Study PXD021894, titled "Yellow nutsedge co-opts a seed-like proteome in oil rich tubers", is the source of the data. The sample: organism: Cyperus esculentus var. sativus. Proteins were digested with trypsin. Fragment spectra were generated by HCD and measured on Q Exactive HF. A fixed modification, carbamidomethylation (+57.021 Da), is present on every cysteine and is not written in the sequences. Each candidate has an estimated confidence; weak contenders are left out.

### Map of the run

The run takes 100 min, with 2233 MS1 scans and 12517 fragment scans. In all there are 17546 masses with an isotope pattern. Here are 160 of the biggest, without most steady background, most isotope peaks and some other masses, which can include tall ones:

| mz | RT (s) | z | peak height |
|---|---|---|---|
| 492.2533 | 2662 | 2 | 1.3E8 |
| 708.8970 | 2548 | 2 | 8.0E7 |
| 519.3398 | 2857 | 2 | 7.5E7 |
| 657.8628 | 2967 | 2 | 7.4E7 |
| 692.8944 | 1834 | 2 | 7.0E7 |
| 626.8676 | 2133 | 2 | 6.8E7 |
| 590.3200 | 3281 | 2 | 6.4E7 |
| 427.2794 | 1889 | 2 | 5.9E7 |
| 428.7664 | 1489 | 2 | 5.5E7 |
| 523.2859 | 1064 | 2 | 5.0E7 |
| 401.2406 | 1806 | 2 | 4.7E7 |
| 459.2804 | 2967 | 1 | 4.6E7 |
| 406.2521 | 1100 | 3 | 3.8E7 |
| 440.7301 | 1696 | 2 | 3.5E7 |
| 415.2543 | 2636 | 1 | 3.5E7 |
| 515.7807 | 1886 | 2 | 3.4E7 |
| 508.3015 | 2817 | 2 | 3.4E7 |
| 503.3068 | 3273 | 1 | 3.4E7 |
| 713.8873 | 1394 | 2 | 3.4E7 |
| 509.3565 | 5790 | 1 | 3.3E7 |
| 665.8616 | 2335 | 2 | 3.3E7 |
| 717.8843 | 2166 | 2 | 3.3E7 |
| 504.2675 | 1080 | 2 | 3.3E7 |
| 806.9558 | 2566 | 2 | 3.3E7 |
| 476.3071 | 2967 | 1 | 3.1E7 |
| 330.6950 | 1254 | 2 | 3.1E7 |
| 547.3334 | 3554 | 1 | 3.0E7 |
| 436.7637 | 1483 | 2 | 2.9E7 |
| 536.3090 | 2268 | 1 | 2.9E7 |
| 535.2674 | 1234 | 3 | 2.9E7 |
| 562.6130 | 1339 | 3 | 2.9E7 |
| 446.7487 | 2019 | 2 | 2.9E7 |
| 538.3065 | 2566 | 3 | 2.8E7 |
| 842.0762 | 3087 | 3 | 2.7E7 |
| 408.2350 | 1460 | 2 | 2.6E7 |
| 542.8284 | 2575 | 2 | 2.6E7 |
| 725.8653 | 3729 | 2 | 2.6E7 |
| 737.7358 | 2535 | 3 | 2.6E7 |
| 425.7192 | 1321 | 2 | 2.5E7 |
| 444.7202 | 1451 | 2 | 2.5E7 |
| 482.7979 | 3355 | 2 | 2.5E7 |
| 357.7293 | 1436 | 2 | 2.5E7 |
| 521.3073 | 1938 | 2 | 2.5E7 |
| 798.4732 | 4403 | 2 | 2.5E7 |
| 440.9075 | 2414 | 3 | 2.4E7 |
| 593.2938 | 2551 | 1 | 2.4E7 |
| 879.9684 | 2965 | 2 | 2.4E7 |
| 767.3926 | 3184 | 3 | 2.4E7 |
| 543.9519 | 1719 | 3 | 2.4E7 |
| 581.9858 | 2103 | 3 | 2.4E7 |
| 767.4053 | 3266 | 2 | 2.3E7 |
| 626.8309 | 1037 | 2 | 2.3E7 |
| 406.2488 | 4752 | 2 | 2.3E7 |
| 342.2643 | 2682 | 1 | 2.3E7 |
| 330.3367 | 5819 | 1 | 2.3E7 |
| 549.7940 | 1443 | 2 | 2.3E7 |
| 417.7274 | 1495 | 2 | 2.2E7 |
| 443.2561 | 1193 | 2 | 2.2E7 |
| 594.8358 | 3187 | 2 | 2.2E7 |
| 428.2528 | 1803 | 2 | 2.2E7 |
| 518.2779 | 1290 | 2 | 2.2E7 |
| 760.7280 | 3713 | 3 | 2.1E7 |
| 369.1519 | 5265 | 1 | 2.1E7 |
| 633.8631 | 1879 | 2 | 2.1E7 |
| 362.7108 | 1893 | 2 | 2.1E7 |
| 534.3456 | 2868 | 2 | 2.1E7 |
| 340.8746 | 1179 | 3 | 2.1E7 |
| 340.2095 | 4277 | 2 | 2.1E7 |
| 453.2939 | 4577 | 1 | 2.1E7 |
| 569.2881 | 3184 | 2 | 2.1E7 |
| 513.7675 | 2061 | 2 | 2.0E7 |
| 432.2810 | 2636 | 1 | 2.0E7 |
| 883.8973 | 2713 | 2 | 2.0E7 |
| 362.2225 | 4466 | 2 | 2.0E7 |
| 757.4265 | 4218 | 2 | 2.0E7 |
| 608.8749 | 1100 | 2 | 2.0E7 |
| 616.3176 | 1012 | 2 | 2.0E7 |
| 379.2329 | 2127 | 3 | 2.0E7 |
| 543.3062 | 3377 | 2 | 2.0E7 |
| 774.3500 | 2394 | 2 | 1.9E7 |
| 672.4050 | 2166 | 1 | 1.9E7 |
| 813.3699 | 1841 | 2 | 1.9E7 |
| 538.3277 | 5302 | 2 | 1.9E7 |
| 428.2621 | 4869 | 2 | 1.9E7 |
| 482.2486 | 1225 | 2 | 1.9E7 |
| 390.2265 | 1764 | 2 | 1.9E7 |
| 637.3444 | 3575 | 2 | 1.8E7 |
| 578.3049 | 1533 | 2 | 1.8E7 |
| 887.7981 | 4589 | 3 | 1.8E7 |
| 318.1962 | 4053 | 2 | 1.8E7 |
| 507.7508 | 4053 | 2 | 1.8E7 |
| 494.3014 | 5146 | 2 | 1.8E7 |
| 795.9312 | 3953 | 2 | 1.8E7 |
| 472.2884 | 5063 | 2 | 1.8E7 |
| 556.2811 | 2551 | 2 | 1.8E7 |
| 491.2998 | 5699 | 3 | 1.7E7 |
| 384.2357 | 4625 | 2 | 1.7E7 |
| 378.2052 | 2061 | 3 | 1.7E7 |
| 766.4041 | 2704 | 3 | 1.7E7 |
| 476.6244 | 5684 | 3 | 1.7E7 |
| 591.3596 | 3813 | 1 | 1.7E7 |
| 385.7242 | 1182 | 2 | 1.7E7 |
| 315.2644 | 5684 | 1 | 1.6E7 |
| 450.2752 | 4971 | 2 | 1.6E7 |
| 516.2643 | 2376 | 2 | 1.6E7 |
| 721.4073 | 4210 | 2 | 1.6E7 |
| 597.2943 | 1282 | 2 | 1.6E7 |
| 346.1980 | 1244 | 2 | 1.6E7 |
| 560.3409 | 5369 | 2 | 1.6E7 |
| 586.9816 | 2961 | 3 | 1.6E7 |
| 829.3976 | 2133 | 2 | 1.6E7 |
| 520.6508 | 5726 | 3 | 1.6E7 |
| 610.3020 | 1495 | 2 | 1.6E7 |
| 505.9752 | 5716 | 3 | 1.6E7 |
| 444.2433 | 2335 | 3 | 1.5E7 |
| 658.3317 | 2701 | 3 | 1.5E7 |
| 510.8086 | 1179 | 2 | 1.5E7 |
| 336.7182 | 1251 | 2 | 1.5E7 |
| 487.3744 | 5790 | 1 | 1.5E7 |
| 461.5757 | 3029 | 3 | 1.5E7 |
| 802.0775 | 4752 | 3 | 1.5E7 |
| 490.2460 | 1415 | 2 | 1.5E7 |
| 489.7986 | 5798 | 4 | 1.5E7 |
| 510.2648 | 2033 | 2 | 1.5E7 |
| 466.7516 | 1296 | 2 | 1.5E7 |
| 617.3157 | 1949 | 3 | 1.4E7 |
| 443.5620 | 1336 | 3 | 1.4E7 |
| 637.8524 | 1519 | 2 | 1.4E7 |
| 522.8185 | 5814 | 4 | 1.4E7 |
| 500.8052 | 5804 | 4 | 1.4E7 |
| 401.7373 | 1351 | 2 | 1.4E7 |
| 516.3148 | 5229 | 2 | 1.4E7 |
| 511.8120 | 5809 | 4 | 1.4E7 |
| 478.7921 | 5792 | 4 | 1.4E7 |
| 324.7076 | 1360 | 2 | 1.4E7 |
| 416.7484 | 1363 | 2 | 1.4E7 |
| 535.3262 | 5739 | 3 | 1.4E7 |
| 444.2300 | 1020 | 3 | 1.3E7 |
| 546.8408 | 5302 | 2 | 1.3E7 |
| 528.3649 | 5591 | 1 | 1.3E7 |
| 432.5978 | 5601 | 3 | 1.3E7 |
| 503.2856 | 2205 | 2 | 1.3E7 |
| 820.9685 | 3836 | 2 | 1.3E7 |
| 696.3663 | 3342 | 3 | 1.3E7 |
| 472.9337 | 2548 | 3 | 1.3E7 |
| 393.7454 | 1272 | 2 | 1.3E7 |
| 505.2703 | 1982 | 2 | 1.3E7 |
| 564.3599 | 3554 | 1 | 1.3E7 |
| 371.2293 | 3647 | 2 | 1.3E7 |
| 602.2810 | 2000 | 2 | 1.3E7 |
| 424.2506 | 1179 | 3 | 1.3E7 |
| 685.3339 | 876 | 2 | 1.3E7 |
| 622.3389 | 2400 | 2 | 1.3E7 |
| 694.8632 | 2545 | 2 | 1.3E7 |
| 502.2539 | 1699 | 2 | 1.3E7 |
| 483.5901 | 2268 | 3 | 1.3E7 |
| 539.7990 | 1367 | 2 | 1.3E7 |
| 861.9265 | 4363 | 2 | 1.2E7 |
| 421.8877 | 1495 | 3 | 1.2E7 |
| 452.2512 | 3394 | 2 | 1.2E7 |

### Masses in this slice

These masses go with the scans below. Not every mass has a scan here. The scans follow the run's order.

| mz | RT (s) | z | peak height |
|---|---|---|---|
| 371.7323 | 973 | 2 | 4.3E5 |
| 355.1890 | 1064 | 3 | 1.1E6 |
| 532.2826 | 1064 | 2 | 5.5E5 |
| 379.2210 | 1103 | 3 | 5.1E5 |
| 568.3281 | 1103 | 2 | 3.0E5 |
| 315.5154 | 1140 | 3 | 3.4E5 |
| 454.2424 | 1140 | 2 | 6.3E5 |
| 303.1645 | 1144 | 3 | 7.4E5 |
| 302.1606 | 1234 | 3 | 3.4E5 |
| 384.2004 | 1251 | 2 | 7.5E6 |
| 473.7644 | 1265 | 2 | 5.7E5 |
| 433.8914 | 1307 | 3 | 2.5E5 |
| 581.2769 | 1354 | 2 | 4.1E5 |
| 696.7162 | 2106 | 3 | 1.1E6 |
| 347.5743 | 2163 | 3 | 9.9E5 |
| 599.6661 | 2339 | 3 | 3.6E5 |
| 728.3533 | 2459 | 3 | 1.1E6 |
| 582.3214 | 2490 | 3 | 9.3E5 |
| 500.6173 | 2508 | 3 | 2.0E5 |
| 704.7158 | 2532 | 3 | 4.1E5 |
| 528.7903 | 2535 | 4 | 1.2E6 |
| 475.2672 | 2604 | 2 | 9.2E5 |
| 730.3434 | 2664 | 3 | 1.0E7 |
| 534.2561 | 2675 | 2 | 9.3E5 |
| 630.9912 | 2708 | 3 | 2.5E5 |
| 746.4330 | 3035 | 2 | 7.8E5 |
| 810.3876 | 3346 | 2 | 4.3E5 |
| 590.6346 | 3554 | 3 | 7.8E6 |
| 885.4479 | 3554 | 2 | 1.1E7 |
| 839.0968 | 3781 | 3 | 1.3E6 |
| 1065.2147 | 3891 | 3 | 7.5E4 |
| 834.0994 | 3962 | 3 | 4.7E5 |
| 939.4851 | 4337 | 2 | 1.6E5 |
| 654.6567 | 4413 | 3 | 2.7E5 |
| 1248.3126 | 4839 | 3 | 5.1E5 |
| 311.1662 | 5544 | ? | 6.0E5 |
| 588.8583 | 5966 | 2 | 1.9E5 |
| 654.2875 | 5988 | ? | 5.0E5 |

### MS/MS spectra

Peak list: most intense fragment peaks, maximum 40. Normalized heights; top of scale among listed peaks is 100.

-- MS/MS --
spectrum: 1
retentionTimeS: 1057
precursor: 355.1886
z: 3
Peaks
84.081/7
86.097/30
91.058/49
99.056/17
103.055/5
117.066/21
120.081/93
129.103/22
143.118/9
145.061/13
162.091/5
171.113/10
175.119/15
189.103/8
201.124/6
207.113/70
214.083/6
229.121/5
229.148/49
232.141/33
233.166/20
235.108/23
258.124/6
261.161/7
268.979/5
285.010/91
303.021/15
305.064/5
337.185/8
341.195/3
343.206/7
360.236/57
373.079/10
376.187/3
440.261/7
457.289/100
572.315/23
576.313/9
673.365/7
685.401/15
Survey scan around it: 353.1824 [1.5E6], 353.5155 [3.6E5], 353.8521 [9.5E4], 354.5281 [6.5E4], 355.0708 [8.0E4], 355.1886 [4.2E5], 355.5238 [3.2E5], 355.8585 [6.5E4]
Fragment assignments: y1 +R at 175.119, y2 +G at 232.141, y3 +K at 360.236, y4 +P at 457.289, y4(2+) at 229.148, y5 +D at 572.315, y6 +L at 685.401, y6(2+) at 343.206, b2 +GS at 145.061, y4-17 at 440.261, b3-18 at 214.083, a2 at 117.066, internal SF-28 at 207.113, internal FL-28 at 233.166, internal SF at 235.108, internal FL at 261.161, internal FLD at 376.187, Imm-K-17 at 84.081, Imm-L/I at 86.097, Imm-F at 120.081
Suggested sequence: GSSFLDPKGR, almost certain

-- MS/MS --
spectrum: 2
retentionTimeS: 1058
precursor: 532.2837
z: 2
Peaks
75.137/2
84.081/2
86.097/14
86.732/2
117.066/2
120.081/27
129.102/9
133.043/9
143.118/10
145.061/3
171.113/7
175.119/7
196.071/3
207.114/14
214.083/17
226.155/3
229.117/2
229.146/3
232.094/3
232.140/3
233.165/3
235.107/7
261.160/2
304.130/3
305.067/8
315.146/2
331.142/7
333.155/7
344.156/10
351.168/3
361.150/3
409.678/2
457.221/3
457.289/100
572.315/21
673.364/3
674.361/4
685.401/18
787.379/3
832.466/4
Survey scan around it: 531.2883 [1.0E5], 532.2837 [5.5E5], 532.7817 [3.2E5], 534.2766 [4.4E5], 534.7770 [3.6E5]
The same neutral mass as scan 1, in a different charge state and at about the same time. Recurring here: that scan's b2, y1, y2, y4, y5 and y6.
Fragment assignments: y1 +R at 175.119, y2 +G at 232.140, y4 +PK at 457.289, y5 +D at 572.315, y6 +L at 685.401, y7 +F at 832.466, b2 +GS at 145.061, b3 +S at 232.094, b3-18 at 214.083, b4-18 at 361.150, a2 at 117.066, internal SF-28 at 207.114, internal PK at 226.155, internal LD at 229.117, internal FL-28 at 233.165, internal SF at 235.107, internal FL at 261.160, Imm-K-17 at 84.081, Imm-L/I at 86.097, Imm-F at 120.081
Suggested sequence: GSSFLDPKGR, almost certain

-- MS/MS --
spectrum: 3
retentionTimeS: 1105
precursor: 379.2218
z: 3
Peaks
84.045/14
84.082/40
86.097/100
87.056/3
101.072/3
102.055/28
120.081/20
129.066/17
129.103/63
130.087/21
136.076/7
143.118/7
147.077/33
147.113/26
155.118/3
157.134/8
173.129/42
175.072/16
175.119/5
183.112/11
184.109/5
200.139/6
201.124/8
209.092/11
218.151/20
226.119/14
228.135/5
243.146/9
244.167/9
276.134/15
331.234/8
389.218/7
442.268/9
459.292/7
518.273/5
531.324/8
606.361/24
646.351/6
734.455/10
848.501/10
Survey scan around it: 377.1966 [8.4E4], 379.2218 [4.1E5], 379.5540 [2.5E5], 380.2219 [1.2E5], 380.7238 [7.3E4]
Fragment assignments: y1 +K at 147.113, y2 +A at 218.151, y3 +I at 331.234, y4 +Q at 459.292, y5 +F at 606.361, y6 +K at 734.455, y7 +N at 848.501, b2 +SS at 175.072, y1-18 at 129.103, y1-17 at 130.087, y2-18 at 200.139, y2-17 at 201.124, y4-17 at 442.268, a2 at 147.077, internal IN at 228.135, internal NK at 243.146, internal FQ at 276.134, internal FQI at 389.218, internal NKFQ at 518.273, Imm-Q-17 at 84.045, Imm-K-17 at 84.082, Imm-L/I at 86.097, Imm-N at 87.056, Imm-Q at 101.072, Imm-F at 120.081
Suggested sequence: SSINKFQIAK, almost certain

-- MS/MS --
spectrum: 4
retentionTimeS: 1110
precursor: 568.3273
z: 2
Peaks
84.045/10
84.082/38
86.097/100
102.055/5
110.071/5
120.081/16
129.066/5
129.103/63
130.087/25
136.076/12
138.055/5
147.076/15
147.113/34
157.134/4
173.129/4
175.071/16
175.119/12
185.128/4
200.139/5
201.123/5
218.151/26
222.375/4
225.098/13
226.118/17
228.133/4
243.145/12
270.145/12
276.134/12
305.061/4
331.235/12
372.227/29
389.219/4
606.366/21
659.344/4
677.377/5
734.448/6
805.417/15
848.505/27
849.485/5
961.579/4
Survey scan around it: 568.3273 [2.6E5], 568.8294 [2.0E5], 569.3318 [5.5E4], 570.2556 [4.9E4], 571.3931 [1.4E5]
Same neutral mass as scan 3, at another charge and at about the same time. Shared peaks include scan 3's b2, y1, y2, y3, y5, y6 and y7.
Fragment assignments: y1 +K at 147.113, y2 +A at 218.151, y3 +I at 331.235, y5 +FQ at 606.366, y6 +K at 734.448, y7 +N at 848.505, y8 +I at 961.579, b2 +SS at 175.071, b7 at 805.417, y1-18 at 129.103, y1-17 at 130.087, y2-18 at 200.139, y2-17 at 201.123, b3-18 at 270.145, b6-18 at 659.344, a2 at 147.076, internal IA-28 at 157.134, internal IA at 185.128, internal IN at 228.133, internal NK at 243.145, internal FQ at 276.134, internal FQI at 389.219, Imm-Q-17 at 84.045, Imm-K-17 at 84.082, Imm-L/I at 86.097, Imm-F at 120.081
Suggested sequence: SSINKFQIAK, almost certain

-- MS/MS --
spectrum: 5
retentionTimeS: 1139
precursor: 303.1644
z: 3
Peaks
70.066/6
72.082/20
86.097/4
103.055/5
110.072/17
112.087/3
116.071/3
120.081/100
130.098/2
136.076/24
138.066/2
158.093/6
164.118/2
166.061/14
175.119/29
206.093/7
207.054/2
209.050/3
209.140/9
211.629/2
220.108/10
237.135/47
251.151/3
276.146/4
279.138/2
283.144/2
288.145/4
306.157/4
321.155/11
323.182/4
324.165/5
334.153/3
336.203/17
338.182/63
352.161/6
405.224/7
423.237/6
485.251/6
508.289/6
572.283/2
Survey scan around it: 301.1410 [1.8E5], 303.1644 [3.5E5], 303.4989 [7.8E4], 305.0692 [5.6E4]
Fragment assignments: y1 +R at 175.119, y2 +Y at 338.182, y3 +F at 485.251, y4 +S at 572.283, b2 +VH at 237.135, b3 +V at 336.203, b4 +S at 423.237, y1-17 at 158.093, y2-17 at 321.155, b4-18 at 405.224, a2 at 209.140, internal HVS-18 at 306.157, internal HVS at 324.165, Imm-V at 72.082, Imm-H at 110.072, Imm-R-17 at 112.087, Imm-F at 120.081, Imm-Y at 136.076
Suggested sequence: VHVSFYR, almost certain

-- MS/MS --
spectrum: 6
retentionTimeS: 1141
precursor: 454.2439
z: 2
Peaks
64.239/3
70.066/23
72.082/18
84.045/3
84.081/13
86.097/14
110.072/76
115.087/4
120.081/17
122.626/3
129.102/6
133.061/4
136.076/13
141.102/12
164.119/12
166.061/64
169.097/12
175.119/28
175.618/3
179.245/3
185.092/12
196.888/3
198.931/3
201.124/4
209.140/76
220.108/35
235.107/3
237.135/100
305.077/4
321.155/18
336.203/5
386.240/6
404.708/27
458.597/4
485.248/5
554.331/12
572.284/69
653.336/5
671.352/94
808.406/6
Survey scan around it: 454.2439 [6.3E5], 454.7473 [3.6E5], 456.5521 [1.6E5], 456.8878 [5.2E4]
Same neutral mass as scan 5, in a different charge state and at about the same time. Recurring here: scan 5's b2, b3, y1, y3 and y4.
Fragment assignments: y1 +R at 175.119, y3 +FY at 485.248, y4 +S at 572.284, y5 +V at 671.352, y6 +H at 808.406, y6(2+) at 404.708, b2 +VH at 237.135, b3 +V at 336.203, y2-17 at 321.155, y5-18 at 653.336, a2 at 209.140, internal SF at 235.107, Imm-V at 72.082, Imm-H at 110.072, Imm-F at 120.081, Imm-Y at 136.076
Suggested sequence: VHVSFYR, highly likely

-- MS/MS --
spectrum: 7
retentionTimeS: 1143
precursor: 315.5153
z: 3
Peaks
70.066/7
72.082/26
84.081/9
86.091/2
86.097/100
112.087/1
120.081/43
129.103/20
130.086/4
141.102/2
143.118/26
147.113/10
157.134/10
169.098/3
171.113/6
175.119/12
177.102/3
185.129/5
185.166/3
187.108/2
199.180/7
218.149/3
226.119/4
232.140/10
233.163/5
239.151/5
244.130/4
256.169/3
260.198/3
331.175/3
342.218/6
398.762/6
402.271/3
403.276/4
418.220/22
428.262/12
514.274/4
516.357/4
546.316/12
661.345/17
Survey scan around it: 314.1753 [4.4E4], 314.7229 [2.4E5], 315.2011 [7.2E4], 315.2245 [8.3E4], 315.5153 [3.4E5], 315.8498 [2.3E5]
Fragment assignments: y1 +R at 175.119, y2 +G at 232.140, y3 +W at 418.220, y4 +K at 546.316, y5 +D at 661.345, y5(2+) at 331.175, b2 +LA at 185.129, a2 at 157.134, internal AV-28 at 143.118, internal AV at 171.113, internal DK at 244.130, Imm-V at 72.082, Imm-K-17 at 84.081, Imm-L/I at 86.097, Imm-R-17 at 112.087
Suggested sequence: LAVDKWGR, almost certain

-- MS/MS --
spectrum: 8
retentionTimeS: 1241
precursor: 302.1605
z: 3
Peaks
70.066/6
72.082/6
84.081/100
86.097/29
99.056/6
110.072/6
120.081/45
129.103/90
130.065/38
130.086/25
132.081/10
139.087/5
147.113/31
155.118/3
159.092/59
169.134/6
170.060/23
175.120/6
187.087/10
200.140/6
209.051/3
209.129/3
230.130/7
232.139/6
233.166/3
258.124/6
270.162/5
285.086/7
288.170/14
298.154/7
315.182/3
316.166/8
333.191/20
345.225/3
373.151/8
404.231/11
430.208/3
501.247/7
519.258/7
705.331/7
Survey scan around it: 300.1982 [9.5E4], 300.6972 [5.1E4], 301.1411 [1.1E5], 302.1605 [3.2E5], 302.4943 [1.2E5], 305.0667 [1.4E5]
Fragment assignments: y1 +K at 147.113, y2 +W at 333.191, y3 +A at 404.231, y4 +D at 519.258, y5 +W at 705.331, b2 +AK at 200.140, b4 +WD at 501.247, y1-18 at 129.103, y1-17 at 130.086, y2-18 at 315.182, y2-17 at 316.166, internal WDA at 373.151, internal KWD at 430.208, Imm-K-17 at 84.081, Imm-W at 159.092
Suggested sequence: AKWDAWK, almost certain

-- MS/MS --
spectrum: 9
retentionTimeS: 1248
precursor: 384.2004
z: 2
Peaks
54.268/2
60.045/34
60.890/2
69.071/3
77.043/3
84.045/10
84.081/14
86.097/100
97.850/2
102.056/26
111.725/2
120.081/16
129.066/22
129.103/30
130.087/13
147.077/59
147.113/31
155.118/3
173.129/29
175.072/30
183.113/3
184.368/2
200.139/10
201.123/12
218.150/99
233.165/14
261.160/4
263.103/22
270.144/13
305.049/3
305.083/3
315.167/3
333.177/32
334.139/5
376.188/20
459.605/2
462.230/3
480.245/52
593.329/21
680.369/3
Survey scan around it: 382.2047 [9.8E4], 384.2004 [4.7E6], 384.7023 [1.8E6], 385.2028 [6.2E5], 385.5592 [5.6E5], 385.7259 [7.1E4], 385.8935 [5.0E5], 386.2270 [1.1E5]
Fragment assignments: y1 +K at 147.113, y2 +A at 218.150, y3 +D at 333.177, y4 +F at 480.245, y5 +I at 593.329, b2 +SS at 175.072, y1-18 at 129.103, y1-17 at 130.087, y2-18 at 200.139, y2-17 at 201.123, y3-18 at 315.167, y4-18 at 462.230, b3-18 at 270.144, a1 at 60.045, a2 at 147.077, internal IF-28 at 233.165, internal IF at 261.160, internal FD at 263.103, internal FDA at 334.139, internal IFD at 376.188, Imm-K-17 at 84.081, Imm-L/I at 86.097, Imm-F at 120.081
Suggested sequence: SSIFDAK, highly likely

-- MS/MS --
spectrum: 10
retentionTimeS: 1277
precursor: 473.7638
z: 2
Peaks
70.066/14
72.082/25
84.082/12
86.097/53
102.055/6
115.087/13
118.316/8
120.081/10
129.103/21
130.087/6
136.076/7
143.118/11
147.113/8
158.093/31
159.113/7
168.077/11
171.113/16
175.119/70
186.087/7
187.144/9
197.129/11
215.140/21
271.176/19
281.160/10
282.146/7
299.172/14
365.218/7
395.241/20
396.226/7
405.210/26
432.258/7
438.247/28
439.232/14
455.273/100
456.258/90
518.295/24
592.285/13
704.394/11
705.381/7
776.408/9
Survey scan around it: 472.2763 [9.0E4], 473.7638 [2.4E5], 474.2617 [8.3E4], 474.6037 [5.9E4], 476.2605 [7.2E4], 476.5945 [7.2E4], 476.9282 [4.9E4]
Fragment assignments: y1 +R at 175.119, y4 +GSL at 432.258, y5 +C at 592.285, y6 +I at 705.381, y7 +A at 776.408, b2 +VA at 171.113, y1-17 at 158.093, y2-17 at 271.176, a2 at 143.118, Imm-V at 72.082, Imm-L/I at 86.097
Suggested sequence: VAAICGSLR, highly likely

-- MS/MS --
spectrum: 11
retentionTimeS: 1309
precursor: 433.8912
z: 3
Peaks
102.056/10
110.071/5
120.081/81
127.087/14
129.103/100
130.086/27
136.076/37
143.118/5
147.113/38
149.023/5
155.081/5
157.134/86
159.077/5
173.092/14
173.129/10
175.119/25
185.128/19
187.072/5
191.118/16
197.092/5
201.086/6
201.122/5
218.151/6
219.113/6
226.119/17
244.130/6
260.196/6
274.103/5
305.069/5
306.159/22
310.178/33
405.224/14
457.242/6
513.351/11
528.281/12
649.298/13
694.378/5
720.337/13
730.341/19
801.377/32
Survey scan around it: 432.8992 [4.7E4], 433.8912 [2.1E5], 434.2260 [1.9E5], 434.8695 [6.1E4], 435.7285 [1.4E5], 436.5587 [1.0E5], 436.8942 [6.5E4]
Fragment assignments: y1 +K at 147.113, y2 +Y at 310.178, y3 +F at 457.242, y4 +A at 528.281, y6 +SD at 730.341, y7 +A at 801.377, b2 +AL at 185.128, y1-18 at 129.103, y1-17 at 130.086, a2 at 157.134, internal AS at 159.077, internal AD at 187.072, internal AF-28 at 191.118, internal AF at 219.113, internal DK at 244.130, internal ASD at 274.103, Imm-F at 120.081, Imm-Y at 136.076
Suggested sequence: ALADKASDAFYK, almost certain

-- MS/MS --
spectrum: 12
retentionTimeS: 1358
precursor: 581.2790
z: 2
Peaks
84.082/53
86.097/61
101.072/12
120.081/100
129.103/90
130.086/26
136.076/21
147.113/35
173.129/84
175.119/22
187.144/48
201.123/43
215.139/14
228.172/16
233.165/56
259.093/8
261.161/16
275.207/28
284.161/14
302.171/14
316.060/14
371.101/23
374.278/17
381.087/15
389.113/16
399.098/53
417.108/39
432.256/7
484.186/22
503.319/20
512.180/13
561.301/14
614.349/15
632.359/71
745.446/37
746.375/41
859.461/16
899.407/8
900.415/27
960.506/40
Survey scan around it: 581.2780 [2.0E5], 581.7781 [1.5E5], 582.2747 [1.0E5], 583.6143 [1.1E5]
Fragment assignments: no ion series assigned
Suggested sequence: unidentified

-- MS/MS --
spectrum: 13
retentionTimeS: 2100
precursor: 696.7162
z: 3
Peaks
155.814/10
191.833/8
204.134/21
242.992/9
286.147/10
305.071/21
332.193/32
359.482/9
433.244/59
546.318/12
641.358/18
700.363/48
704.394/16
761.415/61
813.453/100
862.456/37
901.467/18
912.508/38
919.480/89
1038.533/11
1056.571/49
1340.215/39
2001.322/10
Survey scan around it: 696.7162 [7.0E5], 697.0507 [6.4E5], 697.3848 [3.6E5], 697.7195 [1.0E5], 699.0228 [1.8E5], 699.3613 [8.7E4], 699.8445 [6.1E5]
Fragment assignments: y2 +GK at 204.134, y4 +GA at 332.193, y5 +T at 433.244, y6 +I at 546.318, y8 +GT at 704.394, y9 +G at 761.415, y10 +T at 862.456, y11 +G at 919.480, b8 at 700.363, b9 +L at 813.453, b10 +V at 912.508, b12 +SG at 1056.571, y11-18 at 901.467
Suggested sequence: GTGAKIDGLVSGIGTGGTITGAGK, more likely than not

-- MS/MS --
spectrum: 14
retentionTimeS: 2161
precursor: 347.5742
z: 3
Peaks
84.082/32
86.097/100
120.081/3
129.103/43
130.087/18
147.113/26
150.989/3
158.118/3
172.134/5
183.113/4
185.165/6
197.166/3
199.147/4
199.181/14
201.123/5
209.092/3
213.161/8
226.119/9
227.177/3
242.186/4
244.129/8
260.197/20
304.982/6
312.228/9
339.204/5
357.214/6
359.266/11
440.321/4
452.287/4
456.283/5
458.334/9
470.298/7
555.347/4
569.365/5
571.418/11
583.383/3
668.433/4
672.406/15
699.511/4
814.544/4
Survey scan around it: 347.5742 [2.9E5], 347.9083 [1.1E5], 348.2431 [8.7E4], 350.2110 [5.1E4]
Fragment assignments: y1 +K at 147.113, y2 +L at 260.197, y3 +V at 359.266, y4 +V at 458.334, y5 +L at 571.418, y6 +K at 699.511, y7 +D at 814.544, b2 +LL at 227.177, b4 +DK at 470.298, b5 +L at 583.383, y1-18 at 129.103, y1-17 at 130.087, y2-18 at 242.186, y4-18 at 440.321, b4-18 at 452.287, a2 at 199.181, internal LV-28 at 185.165, internal LV at 213.161, internal DK at 244.129, internal LVV at 312.228, internal LDK at 357.214, internal DKLV at 456.283, Imm-K-17 at 84.082, Imm-L/I at 86.097
Suggested sequence: LLDKLVVLK, almost certain

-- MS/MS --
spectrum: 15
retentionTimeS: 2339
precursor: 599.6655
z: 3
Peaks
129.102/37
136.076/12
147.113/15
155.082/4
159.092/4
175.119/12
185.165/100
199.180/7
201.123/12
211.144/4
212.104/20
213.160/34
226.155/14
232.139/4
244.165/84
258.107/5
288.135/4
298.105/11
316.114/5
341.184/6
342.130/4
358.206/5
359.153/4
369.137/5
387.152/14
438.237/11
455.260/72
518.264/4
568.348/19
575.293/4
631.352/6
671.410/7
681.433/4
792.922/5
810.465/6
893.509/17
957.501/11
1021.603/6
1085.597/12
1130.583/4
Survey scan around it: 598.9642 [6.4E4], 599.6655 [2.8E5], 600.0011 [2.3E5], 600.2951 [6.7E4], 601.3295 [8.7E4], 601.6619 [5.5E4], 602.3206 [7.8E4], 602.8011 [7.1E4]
Fragment assignments: y1 +K at 147.113, y2 +P at 244.165, y3 +N at 358.206, y4 +P at 455.260, y5 +I at 568.348, y6 +I at 681.433, y7 +E at 810.465, y8 +M[Oxidation] at 957.501, y9 +K at 1085.597, y14(2+) at 792.922, b2 +LV at 213.160, y1-18 at 129.102, y2-18 at 226.155, y3-17 at 341.184, y4-17 at 438.237, y8-64 at 893.509, y9-64 at 1021.603, a2 at 185.165, internal IP at 211.144, internal PN at 212.104, internal ADA at 258.107, internal EAD-18 at 298.105, internal EAD at 316.114, internal EADA at 387.152, internal LKM[Oxidation]E at 518.264
Suggested sequence: LVEADALKM[Oxidation]EIIPNPK, almost certain

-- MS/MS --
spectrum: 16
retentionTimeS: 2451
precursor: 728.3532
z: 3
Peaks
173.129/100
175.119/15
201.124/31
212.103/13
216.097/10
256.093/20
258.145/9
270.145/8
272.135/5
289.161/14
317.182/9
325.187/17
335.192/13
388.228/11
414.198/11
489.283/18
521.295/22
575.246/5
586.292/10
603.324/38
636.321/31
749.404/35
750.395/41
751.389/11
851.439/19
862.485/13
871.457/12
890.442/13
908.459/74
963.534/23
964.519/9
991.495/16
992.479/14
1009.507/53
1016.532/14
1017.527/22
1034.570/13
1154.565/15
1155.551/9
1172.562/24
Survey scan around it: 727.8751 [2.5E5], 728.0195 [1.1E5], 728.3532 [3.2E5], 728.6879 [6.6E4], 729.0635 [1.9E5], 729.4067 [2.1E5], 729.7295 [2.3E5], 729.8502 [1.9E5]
Fragment assignments: y1 +R at 175.119, y2 +N at 289.161, y3 +V at 388.228, y4 +T at 489.283, y5 +N at 603.324, y6 +F at 750.395, y7 +T at 851.439, y8 +G at 908.459, y9 +T at 1009.507, y10 +Y at 1172.562, b2 +TV at 201.124, y2-17 at 272.135, y5-17 at 586.292, y8-18 at 890.442, y9-18 at 991.495, y10-18 at 1154.565, b3-18 at 270.145, b5-18 at 414.198, b11-18 at 992.479, b12-18 at 1155.551, a2 at 173.129, internal NT at 216.097, internal SGI at 258.145
Suggested sequence: TVSSGISGASYYTGTFNTVNR with an M+1 precursor, almost certain

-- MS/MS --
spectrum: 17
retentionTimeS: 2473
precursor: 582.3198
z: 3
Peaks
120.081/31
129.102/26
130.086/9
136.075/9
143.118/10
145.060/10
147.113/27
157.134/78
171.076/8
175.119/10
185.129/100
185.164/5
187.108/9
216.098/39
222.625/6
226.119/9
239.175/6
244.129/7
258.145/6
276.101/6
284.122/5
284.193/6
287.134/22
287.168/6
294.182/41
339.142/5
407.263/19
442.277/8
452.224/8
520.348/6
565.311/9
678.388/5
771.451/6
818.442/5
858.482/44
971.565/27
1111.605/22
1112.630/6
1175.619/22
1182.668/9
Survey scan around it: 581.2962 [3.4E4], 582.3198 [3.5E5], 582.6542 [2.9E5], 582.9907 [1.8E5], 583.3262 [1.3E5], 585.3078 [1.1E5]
Fragment assignments: y1 +K at 147.113, y2 +F at 294.182, y3 +L at 407.263, y4 +L at 520.348, y6 +NH at 771.451, y7 +S at 858.482, y8 +I at 971.565, y10 +GM[Oxidation] at 1175.619, b2 +IA at 185.129, b3 +V at 284.193, y1-18 at 129.102, y1-17 at 130.086, y11-64 at 1182.668, a2 at 157.134, internal SG at 145.060, internal VS at 187.108, internal SGA at 216.098, internal VSG-18 at 226.119, internal VSG at 244.129, internal AVS at 258.145, internal AGM[Oxidation] at 276.101, internal SGAA at 287.134, internal SNH at 339.142, internal ISNH at 452.224, Imm-F at 120.081
Suggested sequence: IAVSGAAGM[Oxidation]ISNHLLFK, almost certain

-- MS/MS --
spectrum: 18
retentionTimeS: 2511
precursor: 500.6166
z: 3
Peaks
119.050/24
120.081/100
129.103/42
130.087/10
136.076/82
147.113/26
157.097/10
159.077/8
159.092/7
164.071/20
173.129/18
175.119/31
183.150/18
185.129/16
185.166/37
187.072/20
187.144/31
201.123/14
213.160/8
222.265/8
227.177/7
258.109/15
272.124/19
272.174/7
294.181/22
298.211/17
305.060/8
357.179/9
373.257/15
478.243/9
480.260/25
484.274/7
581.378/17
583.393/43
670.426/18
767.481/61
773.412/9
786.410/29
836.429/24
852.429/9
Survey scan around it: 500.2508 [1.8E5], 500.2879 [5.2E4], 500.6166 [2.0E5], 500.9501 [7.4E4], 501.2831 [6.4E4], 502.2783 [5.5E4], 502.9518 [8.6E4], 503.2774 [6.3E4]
Fragment assignments: y1 +R at 175.119, y3 +VV at 373.257, y5 +PL at 583.393, y6 +S at 670.426, y7 +P at 767.481, b5 at 484.274
Suggested sequence: VVGDLM[Oxidation]TPSPLVVR with an M+1 precursor, highly likely

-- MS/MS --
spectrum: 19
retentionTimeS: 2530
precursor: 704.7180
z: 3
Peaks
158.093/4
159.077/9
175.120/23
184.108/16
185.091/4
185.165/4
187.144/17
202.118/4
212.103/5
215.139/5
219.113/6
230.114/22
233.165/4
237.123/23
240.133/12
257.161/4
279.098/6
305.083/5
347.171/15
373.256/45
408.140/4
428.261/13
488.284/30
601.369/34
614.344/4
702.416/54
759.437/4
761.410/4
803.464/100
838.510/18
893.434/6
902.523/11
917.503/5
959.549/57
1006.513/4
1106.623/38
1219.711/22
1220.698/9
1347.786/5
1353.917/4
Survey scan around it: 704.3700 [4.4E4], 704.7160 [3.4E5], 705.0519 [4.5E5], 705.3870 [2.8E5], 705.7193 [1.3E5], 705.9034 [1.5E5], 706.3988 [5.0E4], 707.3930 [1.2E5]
Fragment assignments: y1 +R at 175.120, y3 +VV at 373.256, y4 +D at 488.284, y5 +L at 601.369, y6 +T at 702.416, y7 +T at 803.464, y8 +V at 902.523, y9 +G at 959.549, y10 +F at 1106.623, y11 +L at 1219.711, y12 +K at 1347.786, b3 +AGT at 230.114, b8 at 893.434, b9 +L at 1006.513, y1-17 at 158.093, y2-17 at 257.161, b3-18 at 212.103, a3 at 202.118, internal GT at 159.077, internal TL-28 at 187.144, internal TL at 215.139, internal YD at 279.098, internal YDE at 408.140
Suggested sequence: AGTYDEKKLFGVTTLDVVR, almost certain

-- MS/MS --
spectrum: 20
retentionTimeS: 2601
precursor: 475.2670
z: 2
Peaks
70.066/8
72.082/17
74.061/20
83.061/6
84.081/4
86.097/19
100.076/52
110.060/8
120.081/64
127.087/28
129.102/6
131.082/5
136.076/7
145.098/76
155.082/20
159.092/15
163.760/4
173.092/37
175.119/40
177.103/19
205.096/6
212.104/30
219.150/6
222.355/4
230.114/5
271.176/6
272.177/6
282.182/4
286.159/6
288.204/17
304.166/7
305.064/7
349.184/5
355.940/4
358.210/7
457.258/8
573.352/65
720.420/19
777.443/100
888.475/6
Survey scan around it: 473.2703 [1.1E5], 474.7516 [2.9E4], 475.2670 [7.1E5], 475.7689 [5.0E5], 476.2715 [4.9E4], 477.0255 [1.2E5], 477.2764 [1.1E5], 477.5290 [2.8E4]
Fragment assignments: y1 +R at 175.119, y2 +L at 288.204, y4 +VW at 573.352, y5 +F at 720.420, y6 +G at 777.443, b2 +AT at 173.092, b3 +G at 230.114, y2-17 at 271.176, y3-17 at 457.258, b2-18 at 155.082, b3-18 at 212.104, a2 at 145.098, internal GF-28 at 177.103, internal GF at 205.096, internal GFV at 304.166, Imm-V at 72.082, Imm-T at 74.061, Imm-L/I at 86.097, Imm-F at 120.081, Imm-W at 159.092
Suggested sequence: ATGFVWLR, almost certain

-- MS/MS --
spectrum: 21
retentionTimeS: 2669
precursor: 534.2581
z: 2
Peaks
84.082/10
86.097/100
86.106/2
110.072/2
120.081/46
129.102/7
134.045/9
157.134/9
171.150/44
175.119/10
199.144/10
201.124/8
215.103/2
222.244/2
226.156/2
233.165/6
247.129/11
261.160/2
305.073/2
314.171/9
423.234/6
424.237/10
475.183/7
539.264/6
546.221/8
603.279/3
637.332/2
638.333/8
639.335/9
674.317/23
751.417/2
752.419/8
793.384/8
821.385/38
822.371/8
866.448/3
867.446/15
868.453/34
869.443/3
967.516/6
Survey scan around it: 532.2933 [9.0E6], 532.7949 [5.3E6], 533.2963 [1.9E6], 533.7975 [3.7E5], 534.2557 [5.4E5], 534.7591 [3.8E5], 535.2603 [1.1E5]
Fragment assignments: y1 +D at 134.045, y2 +I at 247.129, b2 +KP at 226.156, b5 +DFD at 603.279, b6 +A at 674.317, b7 +F at 821.385, internal FI-28 at 233.165, internal FI at 261.160, internal PDFD at 475.183, internal PDFDA at 546.221, Imm-K-17 at 84.082, Imm-L/I at 86.097, Imm-F at 120.081
Suggested sequence: KPDFDAFID, almost certain

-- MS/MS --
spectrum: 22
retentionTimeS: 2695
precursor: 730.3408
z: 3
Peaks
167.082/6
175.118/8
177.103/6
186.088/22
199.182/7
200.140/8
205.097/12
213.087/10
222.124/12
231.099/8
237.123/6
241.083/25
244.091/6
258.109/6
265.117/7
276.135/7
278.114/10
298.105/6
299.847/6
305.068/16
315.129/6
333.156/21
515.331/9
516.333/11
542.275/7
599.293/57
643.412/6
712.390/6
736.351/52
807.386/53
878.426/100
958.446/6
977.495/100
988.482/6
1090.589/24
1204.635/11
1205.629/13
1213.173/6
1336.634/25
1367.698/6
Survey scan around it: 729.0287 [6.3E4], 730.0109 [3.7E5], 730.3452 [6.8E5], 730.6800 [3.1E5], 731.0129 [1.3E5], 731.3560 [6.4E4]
Fragment assignments: no ion series assigned
Suggested sequence: not identified

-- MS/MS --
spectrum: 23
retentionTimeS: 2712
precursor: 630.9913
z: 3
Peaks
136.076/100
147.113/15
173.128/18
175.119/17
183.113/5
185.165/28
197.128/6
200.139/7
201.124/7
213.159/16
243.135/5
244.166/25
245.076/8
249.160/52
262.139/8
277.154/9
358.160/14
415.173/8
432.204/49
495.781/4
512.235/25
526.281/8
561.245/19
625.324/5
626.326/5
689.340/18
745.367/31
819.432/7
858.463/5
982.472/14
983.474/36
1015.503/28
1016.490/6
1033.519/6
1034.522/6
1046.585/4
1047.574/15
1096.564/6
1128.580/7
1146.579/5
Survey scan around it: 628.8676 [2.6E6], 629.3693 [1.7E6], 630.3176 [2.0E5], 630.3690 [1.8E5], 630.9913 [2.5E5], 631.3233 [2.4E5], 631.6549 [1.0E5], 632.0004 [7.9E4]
Fragment assignments: y1 +R at 175.119, y3 +PC at 432.204, y4 +E at 561.245, y6 +IA at 745.367, y7 +L at 858.463, b5 at 526.281, b6 +Y at 689.340, b10 at 1033.519, b11 +L at 1146.579, y3-17 at 415.173, b10-18 at 1015.503, b11-18 at 1128.580, parent-17(3+) at 625.324, internal SI-28 at 173.128, internal SI-18 at 183.113, internal SI at 201.124, Imm-Y at 136.076, b10 iso1 at 1034.522
Suggested sequence: AAVFHYGSISLIAEPCR, highly likely

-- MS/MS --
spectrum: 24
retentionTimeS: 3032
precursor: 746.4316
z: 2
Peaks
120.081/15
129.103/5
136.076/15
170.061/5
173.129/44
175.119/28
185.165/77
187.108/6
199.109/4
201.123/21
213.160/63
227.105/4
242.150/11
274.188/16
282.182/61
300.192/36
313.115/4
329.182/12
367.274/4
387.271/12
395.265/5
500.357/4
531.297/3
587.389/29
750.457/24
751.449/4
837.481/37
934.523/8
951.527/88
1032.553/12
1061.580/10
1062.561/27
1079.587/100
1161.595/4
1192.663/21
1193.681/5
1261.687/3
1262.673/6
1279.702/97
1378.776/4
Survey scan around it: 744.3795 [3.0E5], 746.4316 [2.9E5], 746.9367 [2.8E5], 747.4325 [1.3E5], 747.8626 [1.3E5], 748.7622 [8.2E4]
Fragment assignments: y1 +R at 175.119, y2 +V at 274.188, y3 +I at 387.271, y4 +L at 500.357, y5 +S at 587.389, y6 +Y at 750.457, y7 +S at 837.481, y8 +N at 951.527, y9 +Q at 1079.587, y10 +I at 1192.663, y11 +S at 1279.702, y12 +V at 1378.776, b2 +IV at 213.160, b3 +S at 300.192, y9-18 at 1061.580, y9-17 at 1062.561, y9-18(2+) at 531.297, y11-18 at 1261.687, y11-17 at 1262.673, b3-18 at 282.182, b4-18 at 395.265, a2 at 185.165, internal SI-28 at 173.129, internal VS at 187.108, internal SI at 201.123, internal IQ at 242.150, internal SIQ at 329.182, Imm-Y at 136.076
Suggested sequence: IVSIQNSYSLIVR, about even; or IVSIQNSYSLLVR, about even
Mass alone cannot separate the I and L versions.

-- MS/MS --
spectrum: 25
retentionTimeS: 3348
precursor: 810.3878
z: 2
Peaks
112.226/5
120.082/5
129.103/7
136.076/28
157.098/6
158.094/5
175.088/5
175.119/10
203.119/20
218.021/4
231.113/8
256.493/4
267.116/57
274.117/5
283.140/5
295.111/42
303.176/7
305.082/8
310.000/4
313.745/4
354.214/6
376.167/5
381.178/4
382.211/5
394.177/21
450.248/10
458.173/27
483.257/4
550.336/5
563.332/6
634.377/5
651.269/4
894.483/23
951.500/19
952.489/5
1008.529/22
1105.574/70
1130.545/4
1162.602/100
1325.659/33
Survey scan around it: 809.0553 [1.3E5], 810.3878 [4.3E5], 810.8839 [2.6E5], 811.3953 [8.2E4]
Fragment assignments: y1 +R at 175.119, y3 +AG at 303.176, y4 +F at 450.248, y5 +L at 563.332, y6 +A at 634.377, y8 +PY at 894.483, y9 +G at 951.500, y10 +G at 1008.529, y11 +P at 1105.574, y12 +G at 1162.602, y13 +Y at 1325.659, b2 +M[Oxidation]F at 295.111, b3 +Y at 458.173, y1-17 at 158.094, b2-64 at 231.113, b3-64 at 394.177, b6-18 at 651.269, a2 at 267.116, Imm-F at 120.082, Imm-Y at 136.076
Suggested sequence: M[Oxidation]FYGPGGPYALFAGR, almost certain

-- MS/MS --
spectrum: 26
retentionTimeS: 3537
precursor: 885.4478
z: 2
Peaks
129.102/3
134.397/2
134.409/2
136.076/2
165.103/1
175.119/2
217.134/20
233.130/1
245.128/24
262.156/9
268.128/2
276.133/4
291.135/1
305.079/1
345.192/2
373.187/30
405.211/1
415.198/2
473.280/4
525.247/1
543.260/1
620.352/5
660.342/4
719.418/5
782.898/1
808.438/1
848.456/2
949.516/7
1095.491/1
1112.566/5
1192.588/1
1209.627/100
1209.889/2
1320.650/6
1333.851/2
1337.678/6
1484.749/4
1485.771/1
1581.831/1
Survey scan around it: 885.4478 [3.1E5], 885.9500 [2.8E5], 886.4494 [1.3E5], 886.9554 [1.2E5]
Fragment assignments: y1 +R at 175.119, y4 +GLQ at 473.280, y5 +F at 620.352, y6 +V at 719.418, y7 +E at 848.456, y8 +T at 949.516, y9 +Y at 1112.566, y10 +P at 1209.627, y11 +Q at 1337.678, y12 +F at 1484.749, y13 +P at 1581.831, y10-17 at 1192.588, y11-17 at 1320.650, y11-18(2+) at 660.342, y13-17(2+) at 782.898, b3-18 at 268.128, b4-18 at 415.198, b5-18 at 543.260, internal PF-28 at 217.134, internal PF at 245.128, internal FQ at 276.133, internal PFQ at 373.187, Imm-Y at 136.076
Suggested sequence: STPFQPYTEVFGLQR, almost certain

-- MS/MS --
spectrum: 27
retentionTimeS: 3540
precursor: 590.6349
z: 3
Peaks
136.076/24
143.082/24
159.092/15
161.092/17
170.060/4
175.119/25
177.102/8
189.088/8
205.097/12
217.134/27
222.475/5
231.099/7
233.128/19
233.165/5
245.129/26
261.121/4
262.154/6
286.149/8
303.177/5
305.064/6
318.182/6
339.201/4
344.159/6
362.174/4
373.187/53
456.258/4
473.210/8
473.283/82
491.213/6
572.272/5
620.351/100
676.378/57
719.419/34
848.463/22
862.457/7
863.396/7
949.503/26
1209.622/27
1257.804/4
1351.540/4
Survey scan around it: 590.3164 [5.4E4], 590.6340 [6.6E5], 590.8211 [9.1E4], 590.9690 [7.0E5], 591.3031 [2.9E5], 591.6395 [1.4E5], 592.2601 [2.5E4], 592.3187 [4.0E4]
Same neutral mass as scan 26, in a different charge state and at about the same time. Recurring here: that scan's y1, y4, y5, y6, y7, y8 and y10.
Fragment assignments: y1 +R at 175.119, y2 +Q at 303.177, y4 +GL at 473.283, y5 +F at 620.351, y6 +V at 719.419, y7 +E at 848.463, y8 +T at 949.503, y10 +PY at 1209.622, b2 +ST at 189.088, y2-17 at 286.149, y4-17 at 456.258, a2 at 161.092, internal FG-28 at 177.102, internal FG at 205.097, internal PF-28 at 217.134, internal TE at 231.099, internal PY-28 at 233.128, internal PF at 245.129, internal PY at 261.121, internal FGL at 318.182, internal PYT-18 at 344.159, internal PYT at 362.174, internal PFQ at 373.187, internal PYTE at 491.213, Imm-Y at 136.076
Suggested sequence: STPFQPYTEVFGLQR, almost certain

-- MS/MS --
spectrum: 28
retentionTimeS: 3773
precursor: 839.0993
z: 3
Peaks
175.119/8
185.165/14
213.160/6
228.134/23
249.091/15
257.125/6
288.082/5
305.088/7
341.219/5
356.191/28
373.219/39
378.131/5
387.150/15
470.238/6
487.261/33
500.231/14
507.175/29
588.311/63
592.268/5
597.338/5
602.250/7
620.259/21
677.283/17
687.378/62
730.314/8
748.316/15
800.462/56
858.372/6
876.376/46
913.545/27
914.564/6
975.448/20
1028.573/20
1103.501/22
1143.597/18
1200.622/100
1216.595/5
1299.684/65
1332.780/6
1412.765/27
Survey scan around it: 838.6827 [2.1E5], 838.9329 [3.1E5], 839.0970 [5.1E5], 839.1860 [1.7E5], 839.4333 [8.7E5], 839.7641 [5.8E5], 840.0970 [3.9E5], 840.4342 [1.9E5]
Fragment assignments: y1 +R at 175.119, y3 +PT at 373.219, y4 +N at 487.261, y5 +T at 588.311, y6 +V at 687.378, y7 +L at 800.462, y8 +L at 913.545, y9 +D at 1028.573, y10 +D at 1143.597, y11 +G at 1200.622, y12 +V at 1299.684, y13 +I at 1412.765, b2 +M[Oxidation]T at 249.091, b7 at 748.316, b8 +Q at 876.376, b9 +V at 975.448, b10 +Q at 1103.501, b11 +I at 1216.595, y3-17 at 356.191, y4-17 at 470.238, b7-18 at 730.314, b8-18 at 858.372, internal IV-28 at 185.165, internal IV at 213.160, internal QV at 228.134, internal GDD at 288.082, internal VQI at 341.219, internal VGDD at 387.150
Suggested sequence: M[Oxidation]TAEIGEQVQIVGDDLLVTNPTR, almost certain

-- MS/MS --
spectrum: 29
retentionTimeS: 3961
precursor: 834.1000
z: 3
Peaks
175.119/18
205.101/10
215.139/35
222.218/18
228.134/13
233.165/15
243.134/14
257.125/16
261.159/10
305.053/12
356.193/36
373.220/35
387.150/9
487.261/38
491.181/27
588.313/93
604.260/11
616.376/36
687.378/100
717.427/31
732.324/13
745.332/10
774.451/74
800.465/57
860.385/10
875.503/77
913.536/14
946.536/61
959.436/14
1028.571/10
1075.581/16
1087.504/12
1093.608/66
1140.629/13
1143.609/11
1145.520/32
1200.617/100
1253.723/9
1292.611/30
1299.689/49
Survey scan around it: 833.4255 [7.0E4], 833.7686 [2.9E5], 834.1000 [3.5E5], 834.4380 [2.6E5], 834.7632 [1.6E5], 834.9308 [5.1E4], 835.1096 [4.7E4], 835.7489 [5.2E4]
Fragment assignments: y1 +R at 175.119, y3 +PT at 373.220, y4 +N at 487.261, y5 +T at 588.313, y6 +V at 687.378, y7 +L at 800.465, y8 +L at 913.536, y9 +D at 1028.571, y10 +D at 1143.609, y12 +VG at 1299.689, b7 at 732.324, b8 +Q at 860.385, b9 +V at 959.436, b10 +Q at 1087.504, b11 +I at 1200.617, y3-17 at 356.193, a2 at 205.101, internal EI-28 at 215.139, internal QV at 228.134, internal EI at 243.134, internal VGDD at 387.150
Suggested sequence: MTAEIGEQVQIVGDDLLVTNPTR with an M+1 precursor, almost certain

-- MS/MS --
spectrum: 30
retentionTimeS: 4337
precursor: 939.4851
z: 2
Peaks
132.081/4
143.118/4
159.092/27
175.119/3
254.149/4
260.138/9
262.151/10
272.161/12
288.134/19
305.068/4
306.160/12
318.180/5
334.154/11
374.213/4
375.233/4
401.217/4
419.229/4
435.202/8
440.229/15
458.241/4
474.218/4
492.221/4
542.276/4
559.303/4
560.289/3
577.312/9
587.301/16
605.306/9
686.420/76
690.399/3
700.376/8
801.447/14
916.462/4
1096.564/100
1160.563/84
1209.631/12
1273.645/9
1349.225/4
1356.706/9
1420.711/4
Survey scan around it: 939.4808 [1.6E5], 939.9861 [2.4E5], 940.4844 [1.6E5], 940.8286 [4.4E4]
Fragment assignments: y1 +R at 175.119, y2 +S at 262.151, y3 +I at 375.233, y6 +PTL at 686.420, y7 +D at 801.447, y10 +PM[Oxidation]D at 1160.563, y11 +I at 1273.645, y12 +F at 1420.711, b3 +GLT at 272.161, b4 +W at 458.241, b5 +F at 605.306, y10-64 at 1096.564, b3-18 at 254.149, b4-18 at 440.229, b5-18 at 587.301, b6-18 at 700.376, a2 at 143.118, a5 at 577.312, internal TW-28 at 260.138, internal TW at 288.134, internal WF-28 at 306.160, internal WF at 334.154, internal LTW at 401.217, internal TWF at 435.202, Imm-W at 159.092
Suggested sequence: GLTWFIPM[Oxidation]DDPTLISR, highly likely

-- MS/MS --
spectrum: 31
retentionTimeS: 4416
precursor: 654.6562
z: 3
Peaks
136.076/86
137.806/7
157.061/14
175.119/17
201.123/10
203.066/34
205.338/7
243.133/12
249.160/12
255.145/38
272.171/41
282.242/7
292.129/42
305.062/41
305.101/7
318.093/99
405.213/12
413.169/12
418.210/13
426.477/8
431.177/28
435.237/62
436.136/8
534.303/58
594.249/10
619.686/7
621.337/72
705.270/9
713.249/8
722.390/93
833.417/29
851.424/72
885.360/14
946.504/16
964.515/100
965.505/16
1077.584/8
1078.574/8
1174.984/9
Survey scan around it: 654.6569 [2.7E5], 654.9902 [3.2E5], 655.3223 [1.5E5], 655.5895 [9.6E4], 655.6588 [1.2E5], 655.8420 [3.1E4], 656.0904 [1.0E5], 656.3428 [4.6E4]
Fragment assignments: y1 +R at 175.119, y2 +P at 272.171, y3 +Y at 435.237, y4 +V at 534.303, y5 +S at 621.337, y6 +T at 722.390, y7 +E at 851.424, y8 +L at 964.515, y9 +I at 1077.584, b2 +SD at 203.066, b3 +D at 318.093, b4 +L at 431.177, b5 +Y at 594.249, b7 +QY at 885.360, y2-17 at 255.145, y3-17 at 418.210, y7-18 at 833.417, y8-18 at 946.504, b4-18 at 413.169, b6-17 at 705.270, internal LE at 243.133, internal YQ at 292.129, internal LYQ at 405.213, Imm-Y at 136.076
Suggested sequence: SDDLYQYILETSVYPR, almost certain

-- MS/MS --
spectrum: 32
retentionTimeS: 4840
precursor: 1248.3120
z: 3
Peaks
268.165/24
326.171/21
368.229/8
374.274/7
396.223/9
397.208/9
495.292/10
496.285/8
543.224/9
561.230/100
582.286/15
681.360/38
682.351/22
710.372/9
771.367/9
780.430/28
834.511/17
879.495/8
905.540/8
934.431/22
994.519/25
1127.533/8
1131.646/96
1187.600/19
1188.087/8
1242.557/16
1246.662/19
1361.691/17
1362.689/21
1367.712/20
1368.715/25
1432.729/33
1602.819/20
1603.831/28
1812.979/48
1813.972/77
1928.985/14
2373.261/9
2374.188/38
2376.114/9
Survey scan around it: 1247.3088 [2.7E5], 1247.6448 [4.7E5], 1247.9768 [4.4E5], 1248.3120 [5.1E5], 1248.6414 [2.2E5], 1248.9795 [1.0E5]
Fragment assignments: y3 +KVK at 374.274, y7 at 834.511, y8 +A at 905.540, y10 +PE at 1131.646, y11 +D at 1246.662, y12 +D at 1361.691, y13 +A at 1432.729, y15 +GL at 1602.819, y17 +PL at 1812.979, b6 at 495.292, b8 +GE at 681.360, b9 +V at 780.430, b10 +V at 879.495, b11 +D at 994.519, b14 +PLY at 1367.712, internal GPL at 268.165, internal DPL at 326.171, internal PLGE at 397.208, internal PGGSFD at 561.230, y12 iso1 at 1362.689, b14 iso1 at 1368.715, y15 iso1 at 1603.831, y17 iso1 at 1813.972
Suggested sequence: VAGGPLGEVVDPLYPGGSFDPLGLADDPEAFAELKVK with an M+3 precursor, highly likely

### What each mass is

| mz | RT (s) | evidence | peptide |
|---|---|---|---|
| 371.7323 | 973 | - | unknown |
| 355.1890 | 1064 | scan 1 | GSSFLDPKGR |
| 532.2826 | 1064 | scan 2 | GSSFLDPKGR |
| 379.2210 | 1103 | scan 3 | SSINKFQIAK |
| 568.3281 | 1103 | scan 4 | SSINKFQIAK |
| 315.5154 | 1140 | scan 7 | LAVDKWGR |
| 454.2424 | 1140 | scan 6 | VHVSFYR |
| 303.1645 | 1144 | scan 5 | VHVSFYR |
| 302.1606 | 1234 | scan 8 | AKWDAWK |
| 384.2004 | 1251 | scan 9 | SSIFDAK |
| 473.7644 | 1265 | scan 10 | VAAICGSLR |
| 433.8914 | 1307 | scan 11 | ALADKASDAFYK |
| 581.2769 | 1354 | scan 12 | unknown |
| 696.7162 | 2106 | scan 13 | GTGAKIDGLVSGIGTGGTITGAGK (uncertain) |
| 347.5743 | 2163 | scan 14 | LLDKLVVLK |
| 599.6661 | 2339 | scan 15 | LVEADALKM[Oxidation]EIIPNPK |
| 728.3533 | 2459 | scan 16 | TVSSGISGASYYTGTFNTVNR with an M+1 precursor |
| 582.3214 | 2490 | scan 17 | IAVSGAAGM[Oxidation]ISNHLLFK |
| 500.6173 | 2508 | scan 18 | VVGDLM[Oxidation]TPSPLVVR with an M+1 precursor |
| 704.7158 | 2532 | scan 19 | AGTYDEKKLFGVTTLDVVR |
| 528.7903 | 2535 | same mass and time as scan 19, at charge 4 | AGTYDEKKLFGVTTLDVVR |
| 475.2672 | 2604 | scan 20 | ATGFVWLR |
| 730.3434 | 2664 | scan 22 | unknown |
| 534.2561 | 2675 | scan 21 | KPDFDAFID |
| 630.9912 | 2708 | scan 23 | AAVFHYGSISLIAEPCR |
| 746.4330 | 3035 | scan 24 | IVSIQNSYSLIVR (I or L uncertain) |
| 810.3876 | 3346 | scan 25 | M[Oxidation]FYGPGGPYALFAGR |
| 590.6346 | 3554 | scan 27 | STPFQPYTEVFGLQR |
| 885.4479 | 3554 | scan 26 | STPFQPYTEVFGLQR |
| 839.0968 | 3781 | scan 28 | M[Oxidation]TAEIGEQVQIVGDDLLVTNPTR |
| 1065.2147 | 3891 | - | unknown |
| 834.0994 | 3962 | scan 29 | MTAEIGEQVQIVGDDLLVTNPTR with an M+1 precursor |
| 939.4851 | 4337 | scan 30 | GLTWFIPM[Oxidation]DDPTLISR |
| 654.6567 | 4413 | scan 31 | SDDLYQYILETSVYPR |
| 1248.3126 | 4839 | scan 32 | VAGGPLGEVVDPLYPGGSFDPLGLADDPEAFAELKVK with an M+3 precursor |
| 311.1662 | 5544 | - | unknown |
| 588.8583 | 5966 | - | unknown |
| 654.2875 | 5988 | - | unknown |